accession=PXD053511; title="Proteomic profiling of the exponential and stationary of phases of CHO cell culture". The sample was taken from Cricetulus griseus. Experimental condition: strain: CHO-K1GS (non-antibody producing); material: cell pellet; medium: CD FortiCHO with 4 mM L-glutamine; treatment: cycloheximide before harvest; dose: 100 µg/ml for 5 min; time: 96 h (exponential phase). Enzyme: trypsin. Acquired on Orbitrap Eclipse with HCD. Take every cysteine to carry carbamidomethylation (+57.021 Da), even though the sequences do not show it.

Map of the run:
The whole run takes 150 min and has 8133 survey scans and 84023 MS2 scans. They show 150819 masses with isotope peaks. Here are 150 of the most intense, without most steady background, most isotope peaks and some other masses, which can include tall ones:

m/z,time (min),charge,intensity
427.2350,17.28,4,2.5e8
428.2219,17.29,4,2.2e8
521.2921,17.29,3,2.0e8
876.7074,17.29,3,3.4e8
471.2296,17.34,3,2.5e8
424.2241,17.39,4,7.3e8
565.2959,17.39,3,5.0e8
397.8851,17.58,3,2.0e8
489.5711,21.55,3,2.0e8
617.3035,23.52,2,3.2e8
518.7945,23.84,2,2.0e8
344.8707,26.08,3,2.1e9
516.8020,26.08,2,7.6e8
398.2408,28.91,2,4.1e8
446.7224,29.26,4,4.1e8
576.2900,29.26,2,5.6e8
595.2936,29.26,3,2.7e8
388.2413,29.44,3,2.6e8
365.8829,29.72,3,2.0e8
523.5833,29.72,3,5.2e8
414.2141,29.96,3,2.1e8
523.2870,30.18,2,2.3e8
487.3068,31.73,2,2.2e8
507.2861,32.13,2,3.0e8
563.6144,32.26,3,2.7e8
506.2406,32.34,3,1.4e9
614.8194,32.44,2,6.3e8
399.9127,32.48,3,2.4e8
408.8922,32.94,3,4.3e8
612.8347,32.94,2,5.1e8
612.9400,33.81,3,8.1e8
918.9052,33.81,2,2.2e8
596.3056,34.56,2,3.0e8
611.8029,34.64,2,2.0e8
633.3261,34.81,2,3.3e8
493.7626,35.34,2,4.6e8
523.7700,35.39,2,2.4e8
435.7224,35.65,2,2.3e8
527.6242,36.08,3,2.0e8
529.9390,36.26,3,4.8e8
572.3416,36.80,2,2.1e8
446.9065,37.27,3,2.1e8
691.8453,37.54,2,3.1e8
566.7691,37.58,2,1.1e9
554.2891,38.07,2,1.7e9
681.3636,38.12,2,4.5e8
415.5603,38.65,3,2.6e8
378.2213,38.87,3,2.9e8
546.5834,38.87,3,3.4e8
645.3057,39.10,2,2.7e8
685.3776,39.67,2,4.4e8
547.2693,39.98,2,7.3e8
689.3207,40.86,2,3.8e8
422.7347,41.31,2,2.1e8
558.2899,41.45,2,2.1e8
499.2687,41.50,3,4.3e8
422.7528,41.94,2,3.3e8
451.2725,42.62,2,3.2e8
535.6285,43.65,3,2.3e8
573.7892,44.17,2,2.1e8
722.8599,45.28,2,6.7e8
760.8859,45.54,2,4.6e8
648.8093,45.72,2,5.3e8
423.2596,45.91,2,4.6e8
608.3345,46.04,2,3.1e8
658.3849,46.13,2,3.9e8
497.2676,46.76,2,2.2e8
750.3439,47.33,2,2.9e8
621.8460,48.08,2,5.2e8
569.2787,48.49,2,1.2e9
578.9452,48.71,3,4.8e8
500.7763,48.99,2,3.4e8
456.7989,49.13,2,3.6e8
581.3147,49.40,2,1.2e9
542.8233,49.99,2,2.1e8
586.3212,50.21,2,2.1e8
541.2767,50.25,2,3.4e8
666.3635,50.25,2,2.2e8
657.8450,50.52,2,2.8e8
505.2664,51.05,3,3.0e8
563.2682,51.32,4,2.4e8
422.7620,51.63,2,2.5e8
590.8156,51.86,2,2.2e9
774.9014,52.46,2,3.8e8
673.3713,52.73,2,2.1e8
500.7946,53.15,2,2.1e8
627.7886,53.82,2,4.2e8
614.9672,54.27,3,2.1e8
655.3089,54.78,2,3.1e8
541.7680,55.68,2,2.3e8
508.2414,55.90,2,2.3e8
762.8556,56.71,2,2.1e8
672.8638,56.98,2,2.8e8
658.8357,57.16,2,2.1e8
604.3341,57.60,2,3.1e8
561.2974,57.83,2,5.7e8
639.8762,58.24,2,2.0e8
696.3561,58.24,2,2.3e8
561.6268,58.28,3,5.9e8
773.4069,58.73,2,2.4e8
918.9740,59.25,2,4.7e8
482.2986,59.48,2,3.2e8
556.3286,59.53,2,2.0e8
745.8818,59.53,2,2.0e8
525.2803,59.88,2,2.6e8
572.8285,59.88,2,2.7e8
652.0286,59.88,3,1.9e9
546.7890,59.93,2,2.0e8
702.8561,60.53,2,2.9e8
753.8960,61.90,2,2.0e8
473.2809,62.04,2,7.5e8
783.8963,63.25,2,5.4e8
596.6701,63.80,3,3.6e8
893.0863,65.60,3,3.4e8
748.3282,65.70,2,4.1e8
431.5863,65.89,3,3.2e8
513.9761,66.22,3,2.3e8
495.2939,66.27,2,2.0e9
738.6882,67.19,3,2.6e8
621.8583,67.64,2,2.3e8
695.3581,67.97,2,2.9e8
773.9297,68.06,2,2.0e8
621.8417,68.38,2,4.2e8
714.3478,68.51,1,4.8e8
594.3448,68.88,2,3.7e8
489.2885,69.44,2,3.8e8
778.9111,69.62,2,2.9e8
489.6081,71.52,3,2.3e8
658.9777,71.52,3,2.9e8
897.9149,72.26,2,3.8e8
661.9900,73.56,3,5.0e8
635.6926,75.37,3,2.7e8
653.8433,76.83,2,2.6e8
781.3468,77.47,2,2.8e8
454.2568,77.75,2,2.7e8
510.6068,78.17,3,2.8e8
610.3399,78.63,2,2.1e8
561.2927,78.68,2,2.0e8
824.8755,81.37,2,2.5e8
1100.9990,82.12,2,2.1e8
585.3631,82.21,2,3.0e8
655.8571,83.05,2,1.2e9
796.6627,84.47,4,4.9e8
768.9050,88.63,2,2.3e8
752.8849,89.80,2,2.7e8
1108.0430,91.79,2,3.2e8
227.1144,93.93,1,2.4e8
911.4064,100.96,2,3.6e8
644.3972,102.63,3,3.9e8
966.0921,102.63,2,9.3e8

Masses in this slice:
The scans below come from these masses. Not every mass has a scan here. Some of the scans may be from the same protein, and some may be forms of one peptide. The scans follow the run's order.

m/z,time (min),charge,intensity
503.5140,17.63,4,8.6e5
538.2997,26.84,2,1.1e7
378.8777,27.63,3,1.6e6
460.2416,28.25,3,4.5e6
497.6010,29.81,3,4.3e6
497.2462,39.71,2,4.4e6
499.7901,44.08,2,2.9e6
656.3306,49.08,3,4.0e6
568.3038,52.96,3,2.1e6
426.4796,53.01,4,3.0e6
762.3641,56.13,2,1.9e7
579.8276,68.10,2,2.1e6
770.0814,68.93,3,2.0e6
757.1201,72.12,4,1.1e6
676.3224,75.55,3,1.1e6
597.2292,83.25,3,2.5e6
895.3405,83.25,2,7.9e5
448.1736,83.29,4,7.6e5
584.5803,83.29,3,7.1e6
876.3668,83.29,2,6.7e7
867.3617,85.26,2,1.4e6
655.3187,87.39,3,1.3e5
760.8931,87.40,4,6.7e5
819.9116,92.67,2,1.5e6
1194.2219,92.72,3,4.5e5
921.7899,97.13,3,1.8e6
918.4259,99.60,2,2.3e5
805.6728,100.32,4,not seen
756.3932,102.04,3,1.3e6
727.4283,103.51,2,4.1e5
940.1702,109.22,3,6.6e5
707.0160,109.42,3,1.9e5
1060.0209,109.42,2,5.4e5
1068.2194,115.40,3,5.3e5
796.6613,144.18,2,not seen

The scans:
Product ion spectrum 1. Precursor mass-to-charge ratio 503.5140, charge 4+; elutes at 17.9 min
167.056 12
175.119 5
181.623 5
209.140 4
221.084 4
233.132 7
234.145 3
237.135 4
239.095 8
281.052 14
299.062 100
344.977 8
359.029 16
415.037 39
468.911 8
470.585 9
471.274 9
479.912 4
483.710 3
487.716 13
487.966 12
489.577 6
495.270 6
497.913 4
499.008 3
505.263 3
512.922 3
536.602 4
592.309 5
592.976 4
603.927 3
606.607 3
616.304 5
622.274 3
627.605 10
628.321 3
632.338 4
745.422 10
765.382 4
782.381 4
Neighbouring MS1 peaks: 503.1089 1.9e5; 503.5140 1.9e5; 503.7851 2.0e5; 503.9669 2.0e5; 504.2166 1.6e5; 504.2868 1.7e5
Shortlist:
1. HVIQEPRPCGGPHAAVGTK | high, 90%
Source protein: Dolichyldiphosphatase (Dolpp1, G3IL46)
Ion assignments: a2 = 209.140 | b2 = 237.135 | y14+++ = 468.911 | precursor-H2O++++ = 499.008 | b14+++ = 512.922 | b15+++ = 536.602 | y17+++ = 592.309 | b11++ = 616.304

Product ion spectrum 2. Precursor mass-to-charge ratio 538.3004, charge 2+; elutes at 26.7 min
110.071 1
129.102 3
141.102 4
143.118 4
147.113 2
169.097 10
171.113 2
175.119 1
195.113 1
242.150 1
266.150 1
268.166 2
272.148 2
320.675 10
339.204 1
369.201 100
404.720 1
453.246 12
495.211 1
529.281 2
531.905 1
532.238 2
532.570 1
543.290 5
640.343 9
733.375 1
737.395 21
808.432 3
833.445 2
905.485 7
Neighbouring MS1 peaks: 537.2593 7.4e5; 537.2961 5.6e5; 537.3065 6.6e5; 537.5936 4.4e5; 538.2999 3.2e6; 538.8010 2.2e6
Shortlist:
1. AVPAPPPSSPR | very high, 99%
Source protein: Serine protease HTRA2, mitochondrial (Htra2, G3I7U9)
Ion assignments: PA-CO internal = 141.102 | a2 = 143.118 | PA internal = 169.097 | b2 = 171.113 | y1 = 175.119 | PP internal = 195.113 | PAP internal = 266.150 | b3 = 268.166 | y5++ = 272.148 | y6++ = 320.675 | b4 = 339.204 | y7++ = 369.201 | y8++ = 404.720 | y9++ = 453.246 | y5 = 543.290 | y6 = 640.343 | y7 = 737.395 | y8 = 808.432 | y9 = 905.485

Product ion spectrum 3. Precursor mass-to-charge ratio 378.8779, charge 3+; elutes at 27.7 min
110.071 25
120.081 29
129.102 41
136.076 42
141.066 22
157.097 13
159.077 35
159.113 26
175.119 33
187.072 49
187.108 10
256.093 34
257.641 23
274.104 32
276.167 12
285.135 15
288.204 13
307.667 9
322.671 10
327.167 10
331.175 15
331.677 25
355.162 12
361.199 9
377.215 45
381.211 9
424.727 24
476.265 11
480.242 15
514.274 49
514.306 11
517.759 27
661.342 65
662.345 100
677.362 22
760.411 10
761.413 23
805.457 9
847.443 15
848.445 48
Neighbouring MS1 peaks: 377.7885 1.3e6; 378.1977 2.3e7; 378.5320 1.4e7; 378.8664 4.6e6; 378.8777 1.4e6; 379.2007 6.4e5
Shortlist:
1. VTEKYPELR | high, 90%
Source protein: Dual specificity protein phosphatase 12 (Dusp12, A0A8C2QH88)
Ion assignments: imm(Y) = 136.076 | y1 = 175.119 | y2 = 288.204 | y5 = 677.362 | y6 = 805.457
Probably mixed in: VGESVFHTTR (3+), giving b2 = 157.097 | y2 = 276.167 | y3 = 377.215 | y4 = 514.274 | y5 = 661.342 | y6 = 760.411 | y7 = 847.443

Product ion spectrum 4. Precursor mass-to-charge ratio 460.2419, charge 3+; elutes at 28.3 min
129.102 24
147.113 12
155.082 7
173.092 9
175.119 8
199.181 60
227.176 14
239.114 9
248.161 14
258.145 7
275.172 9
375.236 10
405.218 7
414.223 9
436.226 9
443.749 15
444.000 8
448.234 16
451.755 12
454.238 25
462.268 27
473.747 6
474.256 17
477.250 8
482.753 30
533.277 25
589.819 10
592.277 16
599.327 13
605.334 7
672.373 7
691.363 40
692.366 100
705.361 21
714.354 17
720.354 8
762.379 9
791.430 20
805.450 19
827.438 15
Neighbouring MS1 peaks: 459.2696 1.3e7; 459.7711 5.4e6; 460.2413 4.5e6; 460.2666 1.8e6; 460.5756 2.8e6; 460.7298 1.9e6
Shortlist:
1. EALTHIDHSLSR | very high, 99%
Source protein: Methionine--tRNA ligase, cytoplasmic (Mars1, G3HW44)
Ion assignments: a2 = 173.092 | y1 = 175.119 | y3 = 375.236 | y7-H2O++ = 405.218 | y7++ = 414.223 | precursor-H2O+++ = 454.238 | y4 = 462.268 | y8-H2O++ = 473.747 | y8++ = 482.753 | y9++ = 533.277 | y10++ = 589.819 | y5 = 599.327 | y6 = 714.354 | b7-H2O = 762.379 | y7 = 827.438

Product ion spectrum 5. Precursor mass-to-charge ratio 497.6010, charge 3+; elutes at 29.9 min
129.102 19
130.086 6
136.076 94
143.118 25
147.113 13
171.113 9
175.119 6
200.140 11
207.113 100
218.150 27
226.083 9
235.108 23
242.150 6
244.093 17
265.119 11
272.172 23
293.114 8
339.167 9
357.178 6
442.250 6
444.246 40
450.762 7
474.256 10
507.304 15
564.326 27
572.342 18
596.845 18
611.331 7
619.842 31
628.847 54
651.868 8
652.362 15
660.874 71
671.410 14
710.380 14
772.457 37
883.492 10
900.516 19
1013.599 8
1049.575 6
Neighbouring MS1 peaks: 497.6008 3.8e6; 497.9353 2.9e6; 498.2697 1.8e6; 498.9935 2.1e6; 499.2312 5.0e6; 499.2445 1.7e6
Shortlist:
1. AYENLQTVKPEAK | very high, 99%
Source protein: Dual specificity protein phosphatase 12 (Dusp12, A0A8C2QH88)
Ion assignments: y1-H2O = 129.102 | y1-NH3 = 130.086 | imm(Y) = 136.076 | y1 = 147.113 | y2-H2O = 200.140 | a2 = 207.113 | y2 = 218.150 | EN-H2O internal = 226.083 | b2 = 235.108 | LQ internal = 242.150 | EN internal = 244.093 | YE-CO internal = 265.119 | YE internal = 293.114 | ENL-H2O internal = 339.167 | ENL internal = 357.178 | y8-NH3++ = 442.250 | y4 = 444.246 | y8++ = 450.762 | y9++ = 507.304 | y10++ = 564.326 | y5 = 572.342 | y11-H2O++ = 619.842 | y11++ = 628.847 | y6 = 671.410 | y12++ = 710.380 | y7 = 772.457 | y8-NH3 = 883.492 | y8 = 900.516 | y9 = 1013.599

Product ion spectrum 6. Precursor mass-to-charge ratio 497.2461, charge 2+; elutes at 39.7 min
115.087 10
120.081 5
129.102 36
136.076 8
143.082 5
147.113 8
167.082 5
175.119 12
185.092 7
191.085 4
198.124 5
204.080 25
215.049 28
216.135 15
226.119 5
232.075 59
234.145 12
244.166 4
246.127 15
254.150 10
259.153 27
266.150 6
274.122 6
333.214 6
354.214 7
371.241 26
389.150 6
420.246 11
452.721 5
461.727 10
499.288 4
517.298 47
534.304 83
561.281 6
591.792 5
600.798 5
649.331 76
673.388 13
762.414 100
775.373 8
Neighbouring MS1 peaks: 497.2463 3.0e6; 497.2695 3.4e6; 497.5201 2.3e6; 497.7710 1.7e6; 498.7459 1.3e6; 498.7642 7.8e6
Shortlist:
1. ACLDYPVR | very high, 99%
Source protein: Pituitary tumor-transforming 1 interacting protein (Pttg1ip, G3H8Z6)
Ion assignments: imm(Y) = 136.076 | y1 = 175.119 | a2 = 204.080 | b2 = 232.075 | CL-CO internal = 246.127 | CL internal = 274.122 | y3-NH3 = 354.214 | y3 = 371.241 | CLD internal = 389.150 | y7-H2O++ = 452.721 | y7++ = 461.727 | y4 = 534.304 | y5 = 649.331 | y6 = 762.414
Probably mixed in: SKPQDSDKLNSLGVPSVSK (4+), giving y1 = 147.113 | b2 = 216.135 | y2 = 234.145 | y3 = 333.214 | y4 = 420.246 | y5 = 517.298 | y7 = 673.388

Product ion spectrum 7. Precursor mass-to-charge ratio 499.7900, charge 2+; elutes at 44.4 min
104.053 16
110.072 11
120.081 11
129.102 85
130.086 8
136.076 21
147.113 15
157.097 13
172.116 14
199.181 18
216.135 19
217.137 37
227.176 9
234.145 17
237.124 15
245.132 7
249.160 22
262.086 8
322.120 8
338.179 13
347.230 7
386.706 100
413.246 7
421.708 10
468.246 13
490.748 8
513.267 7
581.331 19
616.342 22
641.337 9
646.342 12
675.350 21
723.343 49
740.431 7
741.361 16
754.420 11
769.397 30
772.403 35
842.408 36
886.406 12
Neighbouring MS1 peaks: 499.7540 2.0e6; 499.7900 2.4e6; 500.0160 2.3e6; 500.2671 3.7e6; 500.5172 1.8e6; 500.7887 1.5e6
Shortlist:
1. ILPPASLCK | low, 55%
Source protein: Pituitary tumor-transforming 1 interacting protein (Pttg1ip, G3H8Z6), if the peptide is right
Ion assignments: y1-H2O = 129.102 | y1-NH3 = 130.086 | y1 = 147.113 | a2 = 199.181 | b2 = 227.176 | y6++ = 338.179 | y7++ = 386.706 | y6 = 675.350 | y7 = 772.403

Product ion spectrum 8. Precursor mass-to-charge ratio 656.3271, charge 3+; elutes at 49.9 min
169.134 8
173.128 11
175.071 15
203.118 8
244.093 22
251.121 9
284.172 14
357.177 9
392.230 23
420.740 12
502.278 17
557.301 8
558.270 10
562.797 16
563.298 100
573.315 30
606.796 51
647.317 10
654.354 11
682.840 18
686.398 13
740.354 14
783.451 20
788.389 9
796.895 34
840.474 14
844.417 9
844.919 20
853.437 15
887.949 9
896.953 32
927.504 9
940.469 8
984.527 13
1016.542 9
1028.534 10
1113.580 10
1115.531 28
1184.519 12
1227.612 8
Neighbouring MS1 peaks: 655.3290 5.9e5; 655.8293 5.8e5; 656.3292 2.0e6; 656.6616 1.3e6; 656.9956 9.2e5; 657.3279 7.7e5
Shortlist:
1. SSSILDHNEGSGPLAFAHK | very high, 99%
Source protein: Dual specificity protein phosphatase 12 (Dusp12, A0A8C2QH88)
Ion assignments: b2 = 175.071 | b3-H2O = 244.093 | y2 = 284.172 | b4-H2O = 357.177 | y7++ = 392.230 | y8++ = 420.740 | y4 = 502.278 | y5 = 573.315 | y13++ = 682.840 | y6 = 686.398 | b7 = 740.354 | y7 = 783.451 | y15-NH3++ = 788.389 | y15++ = 796.895 | y8 = 840.474 | y16-NH3++ = 844.919 | y16++ = 853.437 | y17-H2O++ = 887.949 | y17++ = 896.953 | y9 = 927.504 | y18++ = 940.469 | y10 = 984.527 | b12 = 1184.519 | y12 = 1227.612

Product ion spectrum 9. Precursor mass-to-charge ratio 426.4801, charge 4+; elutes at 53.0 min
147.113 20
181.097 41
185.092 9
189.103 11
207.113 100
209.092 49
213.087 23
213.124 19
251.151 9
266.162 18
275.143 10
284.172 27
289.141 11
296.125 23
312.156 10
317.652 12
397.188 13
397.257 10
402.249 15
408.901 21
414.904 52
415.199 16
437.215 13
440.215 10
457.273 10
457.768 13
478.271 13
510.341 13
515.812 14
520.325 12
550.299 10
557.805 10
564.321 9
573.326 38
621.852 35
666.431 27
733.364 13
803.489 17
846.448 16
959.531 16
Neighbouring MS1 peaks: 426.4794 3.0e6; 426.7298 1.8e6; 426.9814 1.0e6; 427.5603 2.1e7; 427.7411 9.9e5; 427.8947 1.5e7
Shortlist:
1. EPSFPDVQHGVLIHK | very high, 99%
Source protein: Serine protease HTRA2, mitochondrial (Htra2, G3I7U9)
Ion assignments: y1 = 147.113 | PS internal = 185.092 | b2-H2O = 209.092 | PD internal = 213.087 | IH internal = 251.151 | y2-H2O = 266.162 | y2 = 284.172 | b3-H2O = 296.125 | PDV internal = 312.156 | y3 = 397.257 | y7++ = 402.249 | y11+++ = 414.904 | PDVQ internal = 440.215 | y8-NH3++ = 457.768 | y4 = 510.341 | y9++ = 515.812 | y10-H2O++ = 564.321 | y10++ = 573.326 | y11++ = 621.852 | y6 = 666.431 | y7 = 803.489

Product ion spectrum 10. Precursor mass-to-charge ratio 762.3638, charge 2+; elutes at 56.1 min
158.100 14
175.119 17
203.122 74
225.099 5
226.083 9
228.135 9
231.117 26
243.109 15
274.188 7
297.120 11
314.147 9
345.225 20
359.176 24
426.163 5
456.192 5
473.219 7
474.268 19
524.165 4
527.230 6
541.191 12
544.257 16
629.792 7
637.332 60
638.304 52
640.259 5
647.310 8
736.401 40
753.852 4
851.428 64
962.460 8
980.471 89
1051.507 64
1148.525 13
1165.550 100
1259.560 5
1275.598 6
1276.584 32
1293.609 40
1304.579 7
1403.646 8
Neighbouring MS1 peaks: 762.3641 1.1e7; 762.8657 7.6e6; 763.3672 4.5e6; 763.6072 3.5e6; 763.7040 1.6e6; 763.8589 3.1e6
Shortlist:
1. MVQNAEDVYEAVR | very high, 99%
Source protein: Serine protease HTRA2, mitochondrial (Htra2, G3I7U9)
Ion assignments: y1 = 175.119 | a2 = 203.122 | VQ internal = 228.135 | b2 = 231.117 | QN internal = 243.109 | y2 = 274.188 | QNA internal = 314.147 | y3 = 345.225 | b3 = 359.176 | b4-NH3 = 456.192 | b4 = 473.219 | y4 = 474.268 | b5-NH3 = 527.230 | b5 = 544.257 | y5 = 637.332 | y11-H2O++ = 638.304 | y11++ = 647.310 | y6 = 736.401 | precursor-NH3++ = 753.852 | y7 = 851.428 | y8-H2O = 962.460 | y8 = 980.471 | y9 = 1051.507 | y10-NH3 = 1148.525 | y10 = 1165.550 | y11-H2O = 1275.598 | y11-NH3 = 1276.584 | y11 = 1293.609

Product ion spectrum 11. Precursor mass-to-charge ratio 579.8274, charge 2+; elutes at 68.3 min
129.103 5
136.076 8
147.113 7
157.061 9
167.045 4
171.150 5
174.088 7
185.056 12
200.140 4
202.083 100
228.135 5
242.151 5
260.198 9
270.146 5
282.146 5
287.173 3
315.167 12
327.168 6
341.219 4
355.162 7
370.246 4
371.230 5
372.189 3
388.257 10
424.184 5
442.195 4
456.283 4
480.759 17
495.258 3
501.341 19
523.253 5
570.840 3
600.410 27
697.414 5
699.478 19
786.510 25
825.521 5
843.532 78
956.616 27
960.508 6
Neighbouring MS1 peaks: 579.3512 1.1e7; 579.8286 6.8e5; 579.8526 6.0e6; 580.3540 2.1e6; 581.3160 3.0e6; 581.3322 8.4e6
Shortlist: unassigned
Several fragments fit a peptide of similar m/z: SNLGSVVLQLK (2+), giving y1 = 147.113 | b2 = 202.083 | y2 = 260.198 | b3 = 315.167 | b4 = 372.189 | y3 = 388.257 | y4 = 501.341 | y5 = 600.410 | y6 = 699.478 | y7 = 786.510 | y8 = 843.532 | y9 = 956.616

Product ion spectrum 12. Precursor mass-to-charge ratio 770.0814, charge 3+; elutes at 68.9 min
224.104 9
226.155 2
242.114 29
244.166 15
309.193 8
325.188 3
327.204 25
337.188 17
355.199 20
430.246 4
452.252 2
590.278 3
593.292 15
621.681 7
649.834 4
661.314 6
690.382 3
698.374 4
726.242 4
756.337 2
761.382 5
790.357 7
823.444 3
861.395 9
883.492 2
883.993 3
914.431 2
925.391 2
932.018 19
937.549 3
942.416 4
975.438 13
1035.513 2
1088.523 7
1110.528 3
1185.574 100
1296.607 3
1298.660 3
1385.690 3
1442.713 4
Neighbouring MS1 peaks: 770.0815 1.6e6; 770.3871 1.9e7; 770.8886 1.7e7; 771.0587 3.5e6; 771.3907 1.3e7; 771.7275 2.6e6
Shortlist:
1. GMGSLPPLQPQQHPVLPVAGER | low, 60%
Source protein: Methionine--tRNA ligase, cytoplasmic (Mars1, G3HW44), if the peptide is right
Ion assignments: y16++ = 883.492 | y16++ isotope = 883.993 | y17++ = 932.018 | y9 = 937.549

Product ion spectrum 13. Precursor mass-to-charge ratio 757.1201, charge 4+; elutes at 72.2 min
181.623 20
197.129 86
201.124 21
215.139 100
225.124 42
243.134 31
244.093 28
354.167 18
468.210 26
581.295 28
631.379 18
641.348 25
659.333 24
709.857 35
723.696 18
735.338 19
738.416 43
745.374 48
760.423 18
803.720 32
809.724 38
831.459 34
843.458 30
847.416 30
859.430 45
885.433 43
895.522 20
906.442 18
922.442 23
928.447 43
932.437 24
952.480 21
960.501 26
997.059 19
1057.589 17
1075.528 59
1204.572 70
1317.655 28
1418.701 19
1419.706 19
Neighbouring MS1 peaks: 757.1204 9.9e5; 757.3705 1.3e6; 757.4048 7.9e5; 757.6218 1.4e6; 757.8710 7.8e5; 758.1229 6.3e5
Shortlist:
1. ELENIEEHQSVDIATLEDEAEENKIK | very high, 99%
Source protein: Structural maintenance of chromosomes protein 6 (A0A8C2N4V6)
Ion assignments: a2 = 215.139 | b2-H2O = 225.124 | b2 = 243.134 | EN internal = 244.093 | b3-H2O = 354.167 | b4-H2O = 468.210 | b5-H2O = 581.295 | y5 = 631.379 | y11++ = 659.333 | y12++ = 709.857 | y19+++ = 723.696 | y13++ = 745.374 | y6 = 760.423 | y21+++ = 809.724 | y7 = 831.459 | y22+++ = 847.416 | y15++ = 859.430 | y23+++ = 885.433 | y24+++ = 928.447 | y17++ = 952.480 | y8 = 960.501 | y9 = 1075.528 | y10 = 1204.572 | y11 = 1317.655 | y12 = 1418.701 | y12 isotope = 1419.706

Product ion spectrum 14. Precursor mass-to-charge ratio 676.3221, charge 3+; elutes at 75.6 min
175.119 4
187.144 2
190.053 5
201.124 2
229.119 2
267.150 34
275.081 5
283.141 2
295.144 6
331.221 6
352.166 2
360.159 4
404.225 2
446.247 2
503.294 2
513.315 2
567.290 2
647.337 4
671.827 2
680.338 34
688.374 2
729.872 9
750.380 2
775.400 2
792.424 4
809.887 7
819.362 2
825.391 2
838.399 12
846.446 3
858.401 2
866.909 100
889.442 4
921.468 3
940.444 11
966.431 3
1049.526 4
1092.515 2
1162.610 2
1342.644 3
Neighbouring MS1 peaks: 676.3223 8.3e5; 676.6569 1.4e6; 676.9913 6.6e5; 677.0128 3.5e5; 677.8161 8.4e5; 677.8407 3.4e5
Shortlist:
1. FFGGCVPEMVLTQDDRR | very high, 99%
Source protein: Methionine--tRNA ligase, cytoplasmic (Mars1, G3HW44)
Ion assignments: y1 = 175.119 | a2 = 267.150 | GGC internal = 275.081 | b2 = 295.144 | y2 = 331.221 | b3 = 352.166 | EMV internal = 360.159 | y3 = 446.247 | y9++ = 567.290 | y11-NH3++ = 671.827 | y11++ = 680.338 | y12++ = 729.872 | y13++ = 809.887 | y14++ = 838.399 | y15-NH3++ = 858.401 | y15++ = 866.909 | y16++ = 940.444 | y11-NH3 = 1342.644

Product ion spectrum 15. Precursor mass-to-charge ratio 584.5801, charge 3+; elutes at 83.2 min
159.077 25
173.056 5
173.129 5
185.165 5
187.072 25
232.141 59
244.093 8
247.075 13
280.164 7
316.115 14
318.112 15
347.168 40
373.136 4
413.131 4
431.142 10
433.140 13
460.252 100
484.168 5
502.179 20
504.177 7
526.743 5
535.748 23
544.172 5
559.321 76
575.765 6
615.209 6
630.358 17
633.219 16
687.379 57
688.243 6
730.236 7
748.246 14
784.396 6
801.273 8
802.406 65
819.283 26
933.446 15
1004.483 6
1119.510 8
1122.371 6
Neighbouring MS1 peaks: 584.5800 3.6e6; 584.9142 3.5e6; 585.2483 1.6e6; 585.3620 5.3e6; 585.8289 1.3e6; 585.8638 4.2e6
Shortlist:
1. DAEDAMDAMDGAVLDGR | very high, 99%
Source protein: Serine/arginine-rich splicing factor 2 (A0A8C2MYX4)
Ion assignments: a2 = 159.077 | DG internal = 173.056 | b2 = 187.072 | y2 = 232.141 | DGA internal = 244.093 | MD internal = 247.075 | y5++ = 280.164 | b3 = 316.115 | DAM internal = 318.112 | y3 = 347.168 | b4-H2O = 413.131 | b4 = 431.142 | DAMD internal = 433.140 | y4 = 460.252 | b5-H2O = 484.168 | b5 = 502.179 | y5 = 559.321 | b6-H2O = 615.209 | y6 = 630.358 | b6 = 633.219 | y7 = 687.379 | b7-H2O = 730.236 | b7 = 748.246 | y8-H2O = 784.396 | b8-H2O = 801.273 | y8 = 802.406 | b8 = 819.283 | y9 = 933.446 | y10 = 1004.483 | y11 = 1119.510 | b11 = 1122.371

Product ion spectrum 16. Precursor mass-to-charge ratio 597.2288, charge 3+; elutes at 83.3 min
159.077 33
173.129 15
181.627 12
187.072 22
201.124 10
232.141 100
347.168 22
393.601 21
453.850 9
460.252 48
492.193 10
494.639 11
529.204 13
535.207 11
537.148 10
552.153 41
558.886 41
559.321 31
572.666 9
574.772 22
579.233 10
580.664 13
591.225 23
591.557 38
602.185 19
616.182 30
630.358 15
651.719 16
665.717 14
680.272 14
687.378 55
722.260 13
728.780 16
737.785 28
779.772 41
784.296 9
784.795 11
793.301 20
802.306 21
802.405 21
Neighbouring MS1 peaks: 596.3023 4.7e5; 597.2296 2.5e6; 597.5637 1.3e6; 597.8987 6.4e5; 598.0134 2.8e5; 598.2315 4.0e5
Against scan 15, the neutral mass is about 37.95 Da heavier. Shared peaks include scan 15's b2, y2, y3, y4, y5, y6, y7 and y8.
Shortlist:
1. DAEDAMDAMDGAVLDGR and a calcium ion in place of two protons (+37.947 Da), position not fixed by the fragments | high, 90%
Source protein: Serine/arginine-rich splicing factor 2 (A0A8C2MYX4)
Ion assignments: a2 = 159.077 | b2 = 187.072 | y2 = 232.141 | y3 = 347.168 | y4 = 460.252 | y14+++ = 492.193 | y15+++ = 535.207 | y16+++ = 558.886 | y5 = 559.321 | y11++ = 579.233 | precursor-H2O+++ = 591.225 | precursor-NH3+++ = 591.557 | y6 = 630.358 | y13++ = 680.272 | y7 = 687.378 | y14-H2O++ = 728.780 | y14++ = 737.785 | y15-H2O++ = 793.301 | y15++ = 802.306 | y8 = 802.405

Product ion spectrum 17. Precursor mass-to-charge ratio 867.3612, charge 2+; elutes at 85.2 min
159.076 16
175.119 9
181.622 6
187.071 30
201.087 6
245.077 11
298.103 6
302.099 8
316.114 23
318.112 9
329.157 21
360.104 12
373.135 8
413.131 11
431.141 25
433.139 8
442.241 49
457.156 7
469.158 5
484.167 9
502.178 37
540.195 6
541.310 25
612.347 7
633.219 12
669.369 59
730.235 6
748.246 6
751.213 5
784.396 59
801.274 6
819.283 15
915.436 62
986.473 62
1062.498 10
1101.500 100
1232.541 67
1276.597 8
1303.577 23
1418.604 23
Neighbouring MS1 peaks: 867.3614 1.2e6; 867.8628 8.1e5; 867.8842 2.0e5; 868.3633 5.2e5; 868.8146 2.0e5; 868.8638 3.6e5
Relative to scan 15, this peptide measures about 18.01 Da lighter. Shared peaks include that scan's b2, b3, b4, b5, b6, b7 and b8. Shifted by that mass: that scan's y3 to 329.157, y4 to 442.241, y5 to 541.310, y6 to 612.347, y7 to 669.369.
Shortlist:
1. DAEDAMDAMDGAVLD(-18.01)GR | high, 85%
Source protein: Serine/arginine-rich splicing factor 2 (A0A8C2MYX4)
Ion assignments: a2 = 159.076 | y1 = 175.119 | b2 = 187.071 | AE internal = 201.087 | ED internal = 245.077 | b3-H2O = 298.103 | b3 = 316.114 | DAM internal = 318.112 | y3 = 329.157 | b4-H2O = 413.131 | b4 = 431.141 | DAMD internal = 433.139 | y4 = 442.241 | b5-H2O = 484.167 | b5 = 502.178 | y5 = 541.310 | y6 = 612.347 | b6 = 633.219 | y7 = 669.369 | b7-H2O = 730.235 | b7 = 748.246 | y8 = 784.396 | b8-H2O = 801.274 | b8 = 819.283 | y9 = 915.436 | y10 = 986.473 | y11 = 1101.500 | y12 = 1232.541 | y13 = 1303.577 | y14 = 1418.604

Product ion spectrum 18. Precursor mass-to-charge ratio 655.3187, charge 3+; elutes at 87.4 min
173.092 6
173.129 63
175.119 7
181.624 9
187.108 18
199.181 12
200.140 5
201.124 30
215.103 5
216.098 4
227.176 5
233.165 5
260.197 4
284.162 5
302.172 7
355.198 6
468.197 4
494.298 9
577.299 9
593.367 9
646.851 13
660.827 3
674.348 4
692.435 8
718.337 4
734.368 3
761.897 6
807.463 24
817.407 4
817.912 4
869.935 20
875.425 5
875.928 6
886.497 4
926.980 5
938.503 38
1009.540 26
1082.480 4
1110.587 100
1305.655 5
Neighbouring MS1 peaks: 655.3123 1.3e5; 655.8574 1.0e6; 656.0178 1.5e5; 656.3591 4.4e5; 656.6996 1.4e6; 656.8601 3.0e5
Shortlist:
1. DVDSEISDLETEIENKK | low, 60%
Source protein: Structural maintenance of chromosomes protein 6 (A0A8C2N4V6), if the peptide is right
Ion assignments: a2 = 187.108 | b2 = 215.103 | y14++ = 817.912 | y15++ = 875.425 | y15++ isotope = 875.928 | y11 = 1305.655
Probably mixed in: TVTAMDVVYALK (2+), giving b2 = 201.124 | y2 = 260.197 | b3 = 302.172 | y4 = 494.298 | y5 = 593.367 | y6 = 692.435 | y7 = 807.463 | b8 = 817.407 | y8 = 938.503 | y9 = 1009.540 | y10 = 1110.587

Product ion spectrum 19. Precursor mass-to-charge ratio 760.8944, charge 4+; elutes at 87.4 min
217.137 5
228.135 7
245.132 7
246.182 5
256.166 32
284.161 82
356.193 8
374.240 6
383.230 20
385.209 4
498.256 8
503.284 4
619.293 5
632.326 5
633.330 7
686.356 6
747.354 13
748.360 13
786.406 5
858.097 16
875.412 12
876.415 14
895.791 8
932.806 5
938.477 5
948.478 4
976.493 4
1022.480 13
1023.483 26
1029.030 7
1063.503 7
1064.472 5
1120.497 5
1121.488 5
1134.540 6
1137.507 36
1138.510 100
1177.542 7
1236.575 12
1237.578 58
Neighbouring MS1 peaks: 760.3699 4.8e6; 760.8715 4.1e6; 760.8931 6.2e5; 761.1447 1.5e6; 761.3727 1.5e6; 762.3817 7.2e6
Shortlist:
1. INQLSELADPLKDELNLADSEVDSQKR | high, 90%
Source protein: Structural maintenance of chromosomes protein 6 (A0A8C2N4V6)
Ion assignments: b2 = 228.135 | b3 = 356.193 | y5 = 633.330 | y18+++ = 686.356 | y23+++ = 858.097 | y24+++ = 895.791 | y25+++ = 938.477 | y8 = 948.478 | y26+++ = 976.493 | y18++ = 1029.030 | y9 = 1063.503 | y10 = 1134.540

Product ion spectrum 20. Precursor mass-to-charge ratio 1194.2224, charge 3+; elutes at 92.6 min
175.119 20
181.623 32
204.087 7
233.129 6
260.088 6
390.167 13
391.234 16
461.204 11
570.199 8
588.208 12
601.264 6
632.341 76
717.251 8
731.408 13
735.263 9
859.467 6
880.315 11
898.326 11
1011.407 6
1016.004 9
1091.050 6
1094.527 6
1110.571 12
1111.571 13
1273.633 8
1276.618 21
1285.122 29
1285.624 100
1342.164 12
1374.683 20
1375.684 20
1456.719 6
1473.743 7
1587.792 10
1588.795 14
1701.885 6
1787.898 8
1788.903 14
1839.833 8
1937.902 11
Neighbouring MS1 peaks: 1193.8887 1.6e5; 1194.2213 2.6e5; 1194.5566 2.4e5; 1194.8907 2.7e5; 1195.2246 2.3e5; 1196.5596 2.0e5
Shortlist: unknown

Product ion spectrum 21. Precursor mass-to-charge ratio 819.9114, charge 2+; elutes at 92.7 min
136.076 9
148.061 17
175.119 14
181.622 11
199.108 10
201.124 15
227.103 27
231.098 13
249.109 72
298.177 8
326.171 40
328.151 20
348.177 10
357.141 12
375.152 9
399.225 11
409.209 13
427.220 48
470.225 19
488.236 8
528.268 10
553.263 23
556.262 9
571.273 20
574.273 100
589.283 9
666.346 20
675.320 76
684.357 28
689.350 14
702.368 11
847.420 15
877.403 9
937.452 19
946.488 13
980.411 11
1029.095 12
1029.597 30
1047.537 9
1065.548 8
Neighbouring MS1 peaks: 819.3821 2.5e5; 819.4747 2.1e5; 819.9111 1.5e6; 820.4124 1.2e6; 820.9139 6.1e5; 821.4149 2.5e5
Shortlist:
1. GSETLTLYVTPEVTE | very high, 99%
Source protein: Serine protease HTRA2, mitochondrial (Htra2, G3I7U9)
Ion assignments: imm(Y) = 136.076 | y1 = 148.061 | TP internal = 199.108 | VT internal = 201.124 | PE internal = 227.103 | y2-H2O = 231.098 | y2 = 249.109 | VTP internal = 298.177 | PEV internal = 326.171 | TPE internal = 328.151 | y3 = 348.177 | b4-H2O = 357.141 | b4 = 375.152 | VTPE internal = 427.220 | b5-H2O = 470.225 | b5 = 488.236 | y5-H2O = 556.262 | b6-H2O = 571.273 | y5 = 574.273 | b6 = 589.283 | y6 = 675.320 | b7-H2O = 684.357 | b7 = 702.368 | b8-H2O = 847.420 | y8 = 937.452 | b9-H2O = 946.488 | b10-H2O = 1047.537 | b10 = 1065.548

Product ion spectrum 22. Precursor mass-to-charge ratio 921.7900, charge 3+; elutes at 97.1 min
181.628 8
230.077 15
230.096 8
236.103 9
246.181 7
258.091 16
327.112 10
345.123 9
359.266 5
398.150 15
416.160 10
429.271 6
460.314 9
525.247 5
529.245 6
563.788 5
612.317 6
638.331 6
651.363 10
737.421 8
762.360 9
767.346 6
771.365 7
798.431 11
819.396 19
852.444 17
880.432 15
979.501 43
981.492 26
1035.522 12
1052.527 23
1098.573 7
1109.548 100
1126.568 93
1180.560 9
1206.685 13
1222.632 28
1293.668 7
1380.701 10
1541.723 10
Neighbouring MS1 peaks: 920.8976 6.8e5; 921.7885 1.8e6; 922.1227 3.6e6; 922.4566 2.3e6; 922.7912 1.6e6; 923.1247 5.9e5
Shortlist:
1. DNVPFHGIVFPCSALGAEDNYTLVK | very high, 99%
Source protein: Methionine--tRNA ligase, cytoplasmic (Mars1, G3HW44)
Ion assignments: b2 = 230.077 | PC-CO internal = 230.096 | y2 = 246.181 | PC internal = 258.091 | PCS-H2O internal = 327.112 | PCS internal = 345.123 | y3 = 359.266 | PCSA internal = 416.160 | y4 = 460.314 | PCSAL internal = 529.245 | b10++ = 563.788 | b11++ = 612.317 | y12-H2O++ = 638.331 | PFHGIV internal = 651.363 | y6 = 737.421 | b14-H2O++ = 762.360 | b7 = 767.346 | b14++ = 771.365 | y15++ = 819.396 | y7 = 852.444 | b8 = 880.432 | b9 = 979.501 | y8 = 981.492 | y9 = 1052.527 | a10 = 1098.573 | y10 = 1109.548 | b10 = 1126.568 | y11 = 1222.632 | y12 = 1293.668 | y13 = 1380.701 | b14 = 1541.723

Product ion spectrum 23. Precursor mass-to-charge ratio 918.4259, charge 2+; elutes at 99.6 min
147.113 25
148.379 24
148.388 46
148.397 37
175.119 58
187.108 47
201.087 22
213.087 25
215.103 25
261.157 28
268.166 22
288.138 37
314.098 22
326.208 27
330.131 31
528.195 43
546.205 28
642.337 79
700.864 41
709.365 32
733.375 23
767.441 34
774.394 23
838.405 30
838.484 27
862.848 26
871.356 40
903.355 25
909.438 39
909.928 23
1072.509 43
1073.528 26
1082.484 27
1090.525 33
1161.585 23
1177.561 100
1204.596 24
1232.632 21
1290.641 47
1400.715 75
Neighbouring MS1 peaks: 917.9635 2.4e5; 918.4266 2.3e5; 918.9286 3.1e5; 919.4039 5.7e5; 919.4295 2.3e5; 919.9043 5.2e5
Shortlist:
1. DVDSEISDLETEIENK | very high, 99%
Source protein: Structural maintenance of chromosomes protein 6 (A0A8C2N4V6)
Ion assignments: y1 = 147.113 | a2 = 187.108 | b2 = 215.103 | y2 = 261.157 | b3 = 330.131 | b5-H2O = 528.195 | b5 = 546.205 | y6 = 733.375 | y9-H2O = 1072.509 | y9 = 1090.525 | y10 = 1177.561 | y11 = 1290.641

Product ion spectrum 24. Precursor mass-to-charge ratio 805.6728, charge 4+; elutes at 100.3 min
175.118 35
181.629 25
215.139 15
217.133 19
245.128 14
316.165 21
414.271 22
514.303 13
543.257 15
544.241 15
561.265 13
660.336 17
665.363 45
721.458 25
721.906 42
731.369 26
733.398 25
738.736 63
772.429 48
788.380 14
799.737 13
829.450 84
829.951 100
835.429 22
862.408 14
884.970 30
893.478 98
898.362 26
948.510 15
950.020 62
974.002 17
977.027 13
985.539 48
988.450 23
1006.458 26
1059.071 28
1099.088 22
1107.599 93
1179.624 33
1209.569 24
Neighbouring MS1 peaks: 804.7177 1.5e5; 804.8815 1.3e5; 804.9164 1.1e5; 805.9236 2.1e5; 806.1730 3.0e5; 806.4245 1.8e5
Shortlist:
1. QGEFVVAMGSPFALQNTITSGIVSSAQRPAR | high, 90%
Source protein: Serine protease HTRA2, mitochondrial (Htra2, G3I7U9)
Ion assignments: y1 = 175.118 | TI internal = 215.139 | PF-CO internal = 217.133 | PF internal = 245.128 | PFA internal = 316.165 | b5-H2O = 543.257 | b5-NH3 = 544.241 | b5 = 561.265 | b6 = 660.336 | y13++ = 665.363 | y14++ = 721.906 | b7 = 731.369 | y21+++ = 738.736 | y15++ = 772.429 | y16++ = 829.450 | y16++ isotope = 829.951 | b8 = 862.408 | y17-NH3++ = 884.970 | y17++ = 893.478 | y18++ = 950.020 | y19-NH3++ = 977.027 | y19++ = 985.539 | b10-H2O = 988.450 | b10 = 1006.458 | y20++ = 1059.071 | y21-NH3++ = 1099.088 | y21++ = 1107.599 | y23++ = 1179.624

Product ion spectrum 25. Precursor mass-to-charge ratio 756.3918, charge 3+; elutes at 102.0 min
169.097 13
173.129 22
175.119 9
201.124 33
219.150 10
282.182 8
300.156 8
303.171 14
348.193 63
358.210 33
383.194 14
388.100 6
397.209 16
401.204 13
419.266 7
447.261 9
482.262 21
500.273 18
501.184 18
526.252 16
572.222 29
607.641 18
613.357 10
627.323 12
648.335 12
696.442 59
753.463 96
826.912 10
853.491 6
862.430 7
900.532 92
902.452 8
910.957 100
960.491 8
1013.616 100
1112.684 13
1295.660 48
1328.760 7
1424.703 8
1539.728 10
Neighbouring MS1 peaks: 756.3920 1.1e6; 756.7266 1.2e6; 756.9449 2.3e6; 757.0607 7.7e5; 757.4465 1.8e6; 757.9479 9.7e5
Shortlist:
1. SLFVPALDEPETDLLSHLDR | very high, 99%
Source protein: Dual specificity protein phosphatase 12 (Dusp12, A0A8C2QH88)
Ion assignments: a2 = 173.129 | y1 = 175.119 | b2 = 201.124 | PAL internal = 282.182 | ALD internal = 300.156 | b3 = 348.193 | PALD internal = 397.209 | a4 = 419.266 | b4 = 447.261 | PALDE internal = 526.252 | y5 = 627.323 | y11++ = 648.335 | y14++ = 826.912 | y7 = 853.491 | y15++ = 862.430 | y16-NH3++ = 902.452 | y16++ = 910.957 | y17++ = 960.491 | y11 = 1295.660 | y12 = 1424.703 | y13 = 1539.728

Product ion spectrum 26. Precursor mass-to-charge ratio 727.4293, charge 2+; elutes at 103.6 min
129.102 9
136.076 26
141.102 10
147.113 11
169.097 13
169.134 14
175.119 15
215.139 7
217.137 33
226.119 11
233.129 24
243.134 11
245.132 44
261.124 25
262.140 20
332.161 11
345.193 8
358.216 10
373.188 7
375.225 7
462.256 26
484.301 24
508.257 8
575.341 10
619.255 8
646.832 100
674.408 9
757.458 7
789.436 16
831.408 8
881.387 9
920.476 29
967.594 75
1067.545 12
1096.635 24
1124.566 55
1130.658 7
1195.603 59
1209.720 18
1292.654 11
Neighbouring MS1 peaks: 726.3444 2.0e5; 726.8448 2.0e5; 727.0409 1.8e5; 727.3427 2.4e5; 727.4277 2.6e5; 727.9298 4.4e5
Shortlist:
1. LMIEPLQDILIR | high, 90%
Source protein: Cullin-2 (Cul2, G3HT32)
Ion assignments: y1 = 175.119 | a2 = 217.137 | b2 = 245.132 | b3 = 358.216 | y8++ = 484.301 | y6 = 757.458 | y8 = 967.594 | y9 = 1096.635 | y10 = 1209.720

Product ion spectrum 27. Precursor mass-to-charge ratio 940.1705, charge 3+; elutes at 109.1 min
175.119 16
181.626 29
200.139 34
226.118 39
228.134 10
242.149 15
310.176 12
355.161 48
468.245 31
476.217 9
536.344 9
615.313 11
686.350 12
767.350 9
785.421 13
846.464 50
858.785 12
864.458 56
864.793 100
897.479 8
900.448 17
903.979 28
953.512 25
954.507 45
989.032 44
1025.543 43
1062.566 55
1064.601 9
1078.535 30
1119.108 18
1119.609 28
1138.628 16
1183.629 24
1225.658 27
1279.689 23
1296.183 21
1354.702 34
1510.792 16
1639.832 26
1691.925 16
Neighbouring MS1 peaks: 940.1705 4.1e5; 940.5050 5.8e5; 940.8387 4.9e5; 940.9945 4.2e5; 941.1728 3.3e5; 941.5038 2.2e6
Shortlist:
1. NLPQELFAVDPTTISQGLKDDILYK | very high, 99%
Source protein: Dual specificity protein phosphatase 12 (Dusp12, A0A8C2QH88)
Ion assignments: a2 = 200.139 | b2 = 228.134 | y2 = 310.176 | PQE internal = 355.161 | LPQE internal = 468.245 | y4 = 536.344 | PQELF internal = 615.313 | PQELFA internal = 686.350 | y15++ = 846.464 | y23+++ = 864.458 | y23+++ isotope = 864.793 | y16++ = 903.979 | y17++ = 953.512 | y18++ = 989.032 | y19++ = 1062.566 | y9 = 1064.601 | y20++ = 1119.108 | y20++ isotope = 1119.609 | y21++ = 1183.629 | y11 = 1279.689 | y23++ = 1296.183 | y15 = 1691.925
Probably mixed in: IQEGVESLAGYADIFLR (2+), giving y1 = 175.119 | b2 = 242.149 | y7 = 897.479 | y8 = 954.507 | y9 = 1025.543 | y10 = 1138.628 | y11 = 1225.658 | y12 = 1354.702 | y14 = 1510.792 | y15 = 1639.832

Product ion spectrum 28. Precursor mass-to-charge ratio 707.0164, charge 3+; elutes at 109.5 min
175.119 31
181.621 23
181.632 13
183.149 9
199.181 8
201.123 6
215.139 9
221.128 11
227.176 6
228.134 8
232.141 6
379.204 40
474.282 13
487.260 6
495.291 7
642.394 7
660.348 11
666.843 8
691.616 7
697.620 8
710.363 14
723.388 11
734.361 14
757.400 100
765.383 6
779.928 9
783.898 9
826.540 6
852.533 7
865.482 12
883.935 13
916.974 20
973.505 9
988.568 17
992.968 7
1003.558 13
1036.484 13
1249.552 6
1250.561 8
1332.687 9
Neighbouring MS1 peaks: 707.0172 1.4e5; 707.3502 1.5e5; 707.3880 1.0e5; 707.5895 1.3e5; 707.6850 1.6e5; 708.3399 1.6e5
Shortlist:
1. GIGVFGDMAQDTGIPADIWR | high, 90%
Source protein: Methionine--tRNA ligase, cytoplasmic (Mars1, G3HW44)
Ion assignments: y1 = 175.119 | b3 = 228.134 | y6++ = 379.204 | y3 = 474.282 | y5 = 660.348 | y6 = 757.400 | b13 = 1249.552 | b13 isotope = 1250.561

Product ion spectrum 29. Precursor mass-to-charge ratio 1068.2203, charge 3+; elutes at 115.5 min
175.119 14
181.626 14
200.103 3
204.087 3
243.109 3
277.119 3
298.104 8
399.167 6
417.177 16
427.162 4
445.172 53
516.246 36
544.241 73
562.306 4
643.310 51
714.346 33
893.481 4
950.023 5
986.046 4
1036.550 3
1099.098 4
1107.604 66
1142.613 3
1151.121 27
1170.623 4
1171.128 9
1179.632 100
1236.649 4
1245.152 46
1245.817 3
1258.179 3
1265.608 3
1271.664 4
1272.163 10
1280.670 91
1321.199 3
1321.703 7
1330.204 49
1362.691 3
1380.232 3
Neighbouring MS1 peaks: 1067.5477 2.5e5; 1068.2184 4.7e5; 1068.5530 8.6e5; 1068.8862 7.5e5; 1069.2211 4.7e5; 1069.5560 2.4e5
Relative to scan 24, the neutral mass is about 17.02 Da lighter. Shared peaks include that scan's y1, y17++, y18++, y21++ and y23++. Moved by the same mass: scan 24's b5 to 544.241, b6 to 643.310, b7 to 714.346.
Shortlist:
1. (-17.03)-QGEFVVAMGSPFALQNTITSGIVSSAQRPAR | high, 90%
Source protein: Serine protease HTRA2, mitochondrial (Htra2, G3I7U9)
Ion assignments: y1 = 175.119 | AQ internal = 200.103 | QN internal = 243.109 | EF internal = 277.119 | b3 = 298.104 | a4 = 417.177 | b4-H2O = 427.162 | b4 = 445.172 | a5 = 516.246 | b5 = 544.241 | b6 = 643.310 | b7 = 714.346 | y17++ = 893.481 | y18++ = 950.023 | y21-NH3++ = 1099.098 | y21++ = 1107.604 | y22-NH3++ = 1142.613 | y22++ = 1151.121 | y23-H2O++ = 1170.623 | y23-NH3++ = 1171.128 | y23++ = 1179.632 | y24-NH3++ = 1236.649 | y24++ = 1245.152 | y25-H2O++ = 1271.664 | y25-NH3++ = 1272.163 | y25++ = 1280.670 | y26-H2O++ = 1321.199 | y26-NH3++ = 1321.703 | y26++ = 1330.204

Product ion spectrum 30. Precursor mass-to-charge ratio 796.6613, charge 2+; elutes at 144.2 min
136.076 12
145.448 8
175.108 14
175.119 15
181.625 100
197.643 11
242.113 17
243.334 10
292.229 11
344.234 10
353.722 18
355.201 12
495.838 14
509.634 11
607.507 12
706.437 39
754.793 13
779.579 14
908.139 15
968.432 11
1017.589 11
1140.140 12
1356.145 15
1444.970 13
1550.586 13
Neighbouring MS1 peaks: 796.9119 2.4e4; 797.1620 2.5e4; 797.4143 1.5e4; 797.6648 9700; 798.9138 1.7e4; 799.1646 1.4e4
Shortlist: none found

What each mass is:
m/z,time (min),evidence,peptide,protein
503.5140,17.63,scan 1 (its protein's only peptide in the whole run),HVIQEPRPCGGPHAAVGTK,Dolpp1 (rests on one peptide)
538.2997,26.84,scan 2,AVPAPPPSSPR,Htra2
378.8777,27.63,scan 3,VTEKYPELR,Dusp12
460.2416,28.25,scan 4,EALTHIDHSLSR,Mars1
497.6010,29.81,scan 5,AYENLQTVKPEAK,Dusp12
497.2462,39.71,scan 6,ACLDYPVR,Pttg1ip
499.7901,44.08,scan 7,ILPPASLCK (uncertain),"Pttg1ip, if the peptide is right"
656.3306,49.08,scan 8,SSSILDHNEGSGPLAFAHK,Dusp12
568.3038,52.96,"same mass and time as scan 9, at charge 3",EPSFPDVQHGVLIHK,Htra2
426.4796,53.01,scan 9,EPSFPDVQHGVLIHK,Htra2
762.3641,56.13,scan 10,MVQNAEDVYEAVR,Htra2
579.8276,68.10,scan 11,unknown,-
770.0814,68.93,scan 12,GMGSLPPLQPQQHPVLPVAGER (uncertain),"Mars1, if the peptide is right"
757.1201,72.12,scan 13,ELENIEEHQSVDIATLEDEAEENKIK,Structural maintenance of chromosomes protein 6 (A0A8C2N4V6)
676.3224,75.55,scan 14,FFGGCVPEMVLTQDDRR,Mars1
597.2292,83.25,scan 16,"DAEDAMDAMDGAVLDGR plus a calcium ion in place of two protons (+37.947 Da), site not determined",Serine/arginine-rich splicing factor 2 (A0A8C2MYX4)
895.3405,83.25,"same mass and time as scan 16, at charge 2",DAEDAMDAMDGAVLDGR with a calcium ion in place of two protons (+37.947 Da); the site is not settled,Serine/arginine-rich splicing factor 2 (A0A8C2MYX4)
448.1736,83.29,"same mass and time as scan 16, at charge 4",DAEDAMDAMDGAVLDGR + a calcium ion in place of two protons (+37.947 Da) (site open),Serine/arginine-rich splicing factor 2 (A0A8C2MYX4)
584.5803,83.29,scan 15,DAEDAMDAMDGAVLDGR,Serine/arginine-rich splicing factor 2 (A0A8C2MYX4)
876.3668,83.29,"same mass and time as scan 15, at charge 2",DAEDAMDAMDGAVLDGR,Serine/arginine-rich splicing factor 2 (A0A8C2MYX4)
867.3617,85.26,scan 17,DAEDAMDAMDGAVLD(-18.01)GR,Serine/arginine-rich splicing factor 2 (A0A8C2MYX4)
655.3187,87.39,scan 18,DVDSEISDLETEIENKK (uncertain),"Structural maintenance of chromosomes protein 6 (A0A8C2N4V6), if the peptide is right"
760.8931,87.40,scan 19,INQLSELADPLKDELNLADSEVDSQKR,Structural maintenance of chromosomes protein 6 (A0A8C2N4V6)
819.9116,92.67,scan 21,GSETLTLYVTPEVTE,Htra2
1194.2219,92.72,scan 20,unknown,-
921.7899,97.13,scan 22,DNVPFHGIVFPCSALGAEDNYTLVK,Mars1
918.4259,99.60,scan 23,DVDSEISDLETEIENK,Structural maintenance of chromosomes protein 6 (A0A8C2N4V6)
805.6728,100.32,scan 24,QGEFVVAMGSPFALQNTITSGIVSSAQRPAR,Htra2
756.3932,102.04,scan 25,SLFVPALDEPETDLLSHLDR,Dusp12
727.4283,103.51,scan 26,LMIEPLQDILIR,Cul2
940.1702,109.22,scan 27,NLPQELFAVDPTTISQGLKDDILYK,Dusp12
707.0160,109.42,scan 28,GIGVFGDMAQDTGIPADIWR,Mars1
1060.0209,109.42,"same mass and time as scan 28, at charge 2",GIGVFGDMAQDTGIPADIWR,Mars1
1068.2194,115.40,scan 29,(-17.03)-QGEFVVAMGSPFALQNTITSGIVSSAQRPAR,Htra2
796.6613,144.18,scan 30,unknown,-

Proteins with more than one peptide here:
- Scans 2, 9, 10, 21, 24 and 29: 5 peptides of Serine protease HTRA2, mitochondrial (Htra2, G3I7U9). These scans cover residues 124-134, 243-273, 371-385, 410-422 and 434-448 of its 448 residues.
- Scans 3, 5, 8, 25 and 27: 5 peptides of Dual specificity protein phosphatase 12 (Dusp12, A0A8C2QH88). These scans cover residues 76-95, 140-152, 186-219 and 230-248 of its 339 residues.
- Scans 4, 14, 22 and 28: 4 peptides of Methionine--tRNA ligase, cytoplasmic (Mars1, G3HW44). These scans cover residues 119-130, 555-579, 599-618 and 664-680 of its 908 residues. Scan 12 may belong here too.
- Scans 13, 19 and 23: 3 peptides of Structural maintenance of chromosomes protein 6 (A0A8C2N4V6). These scans cover residues 668-683, 731-756 and 792-818 of its 1096 residues. Scan 18 may belong here too.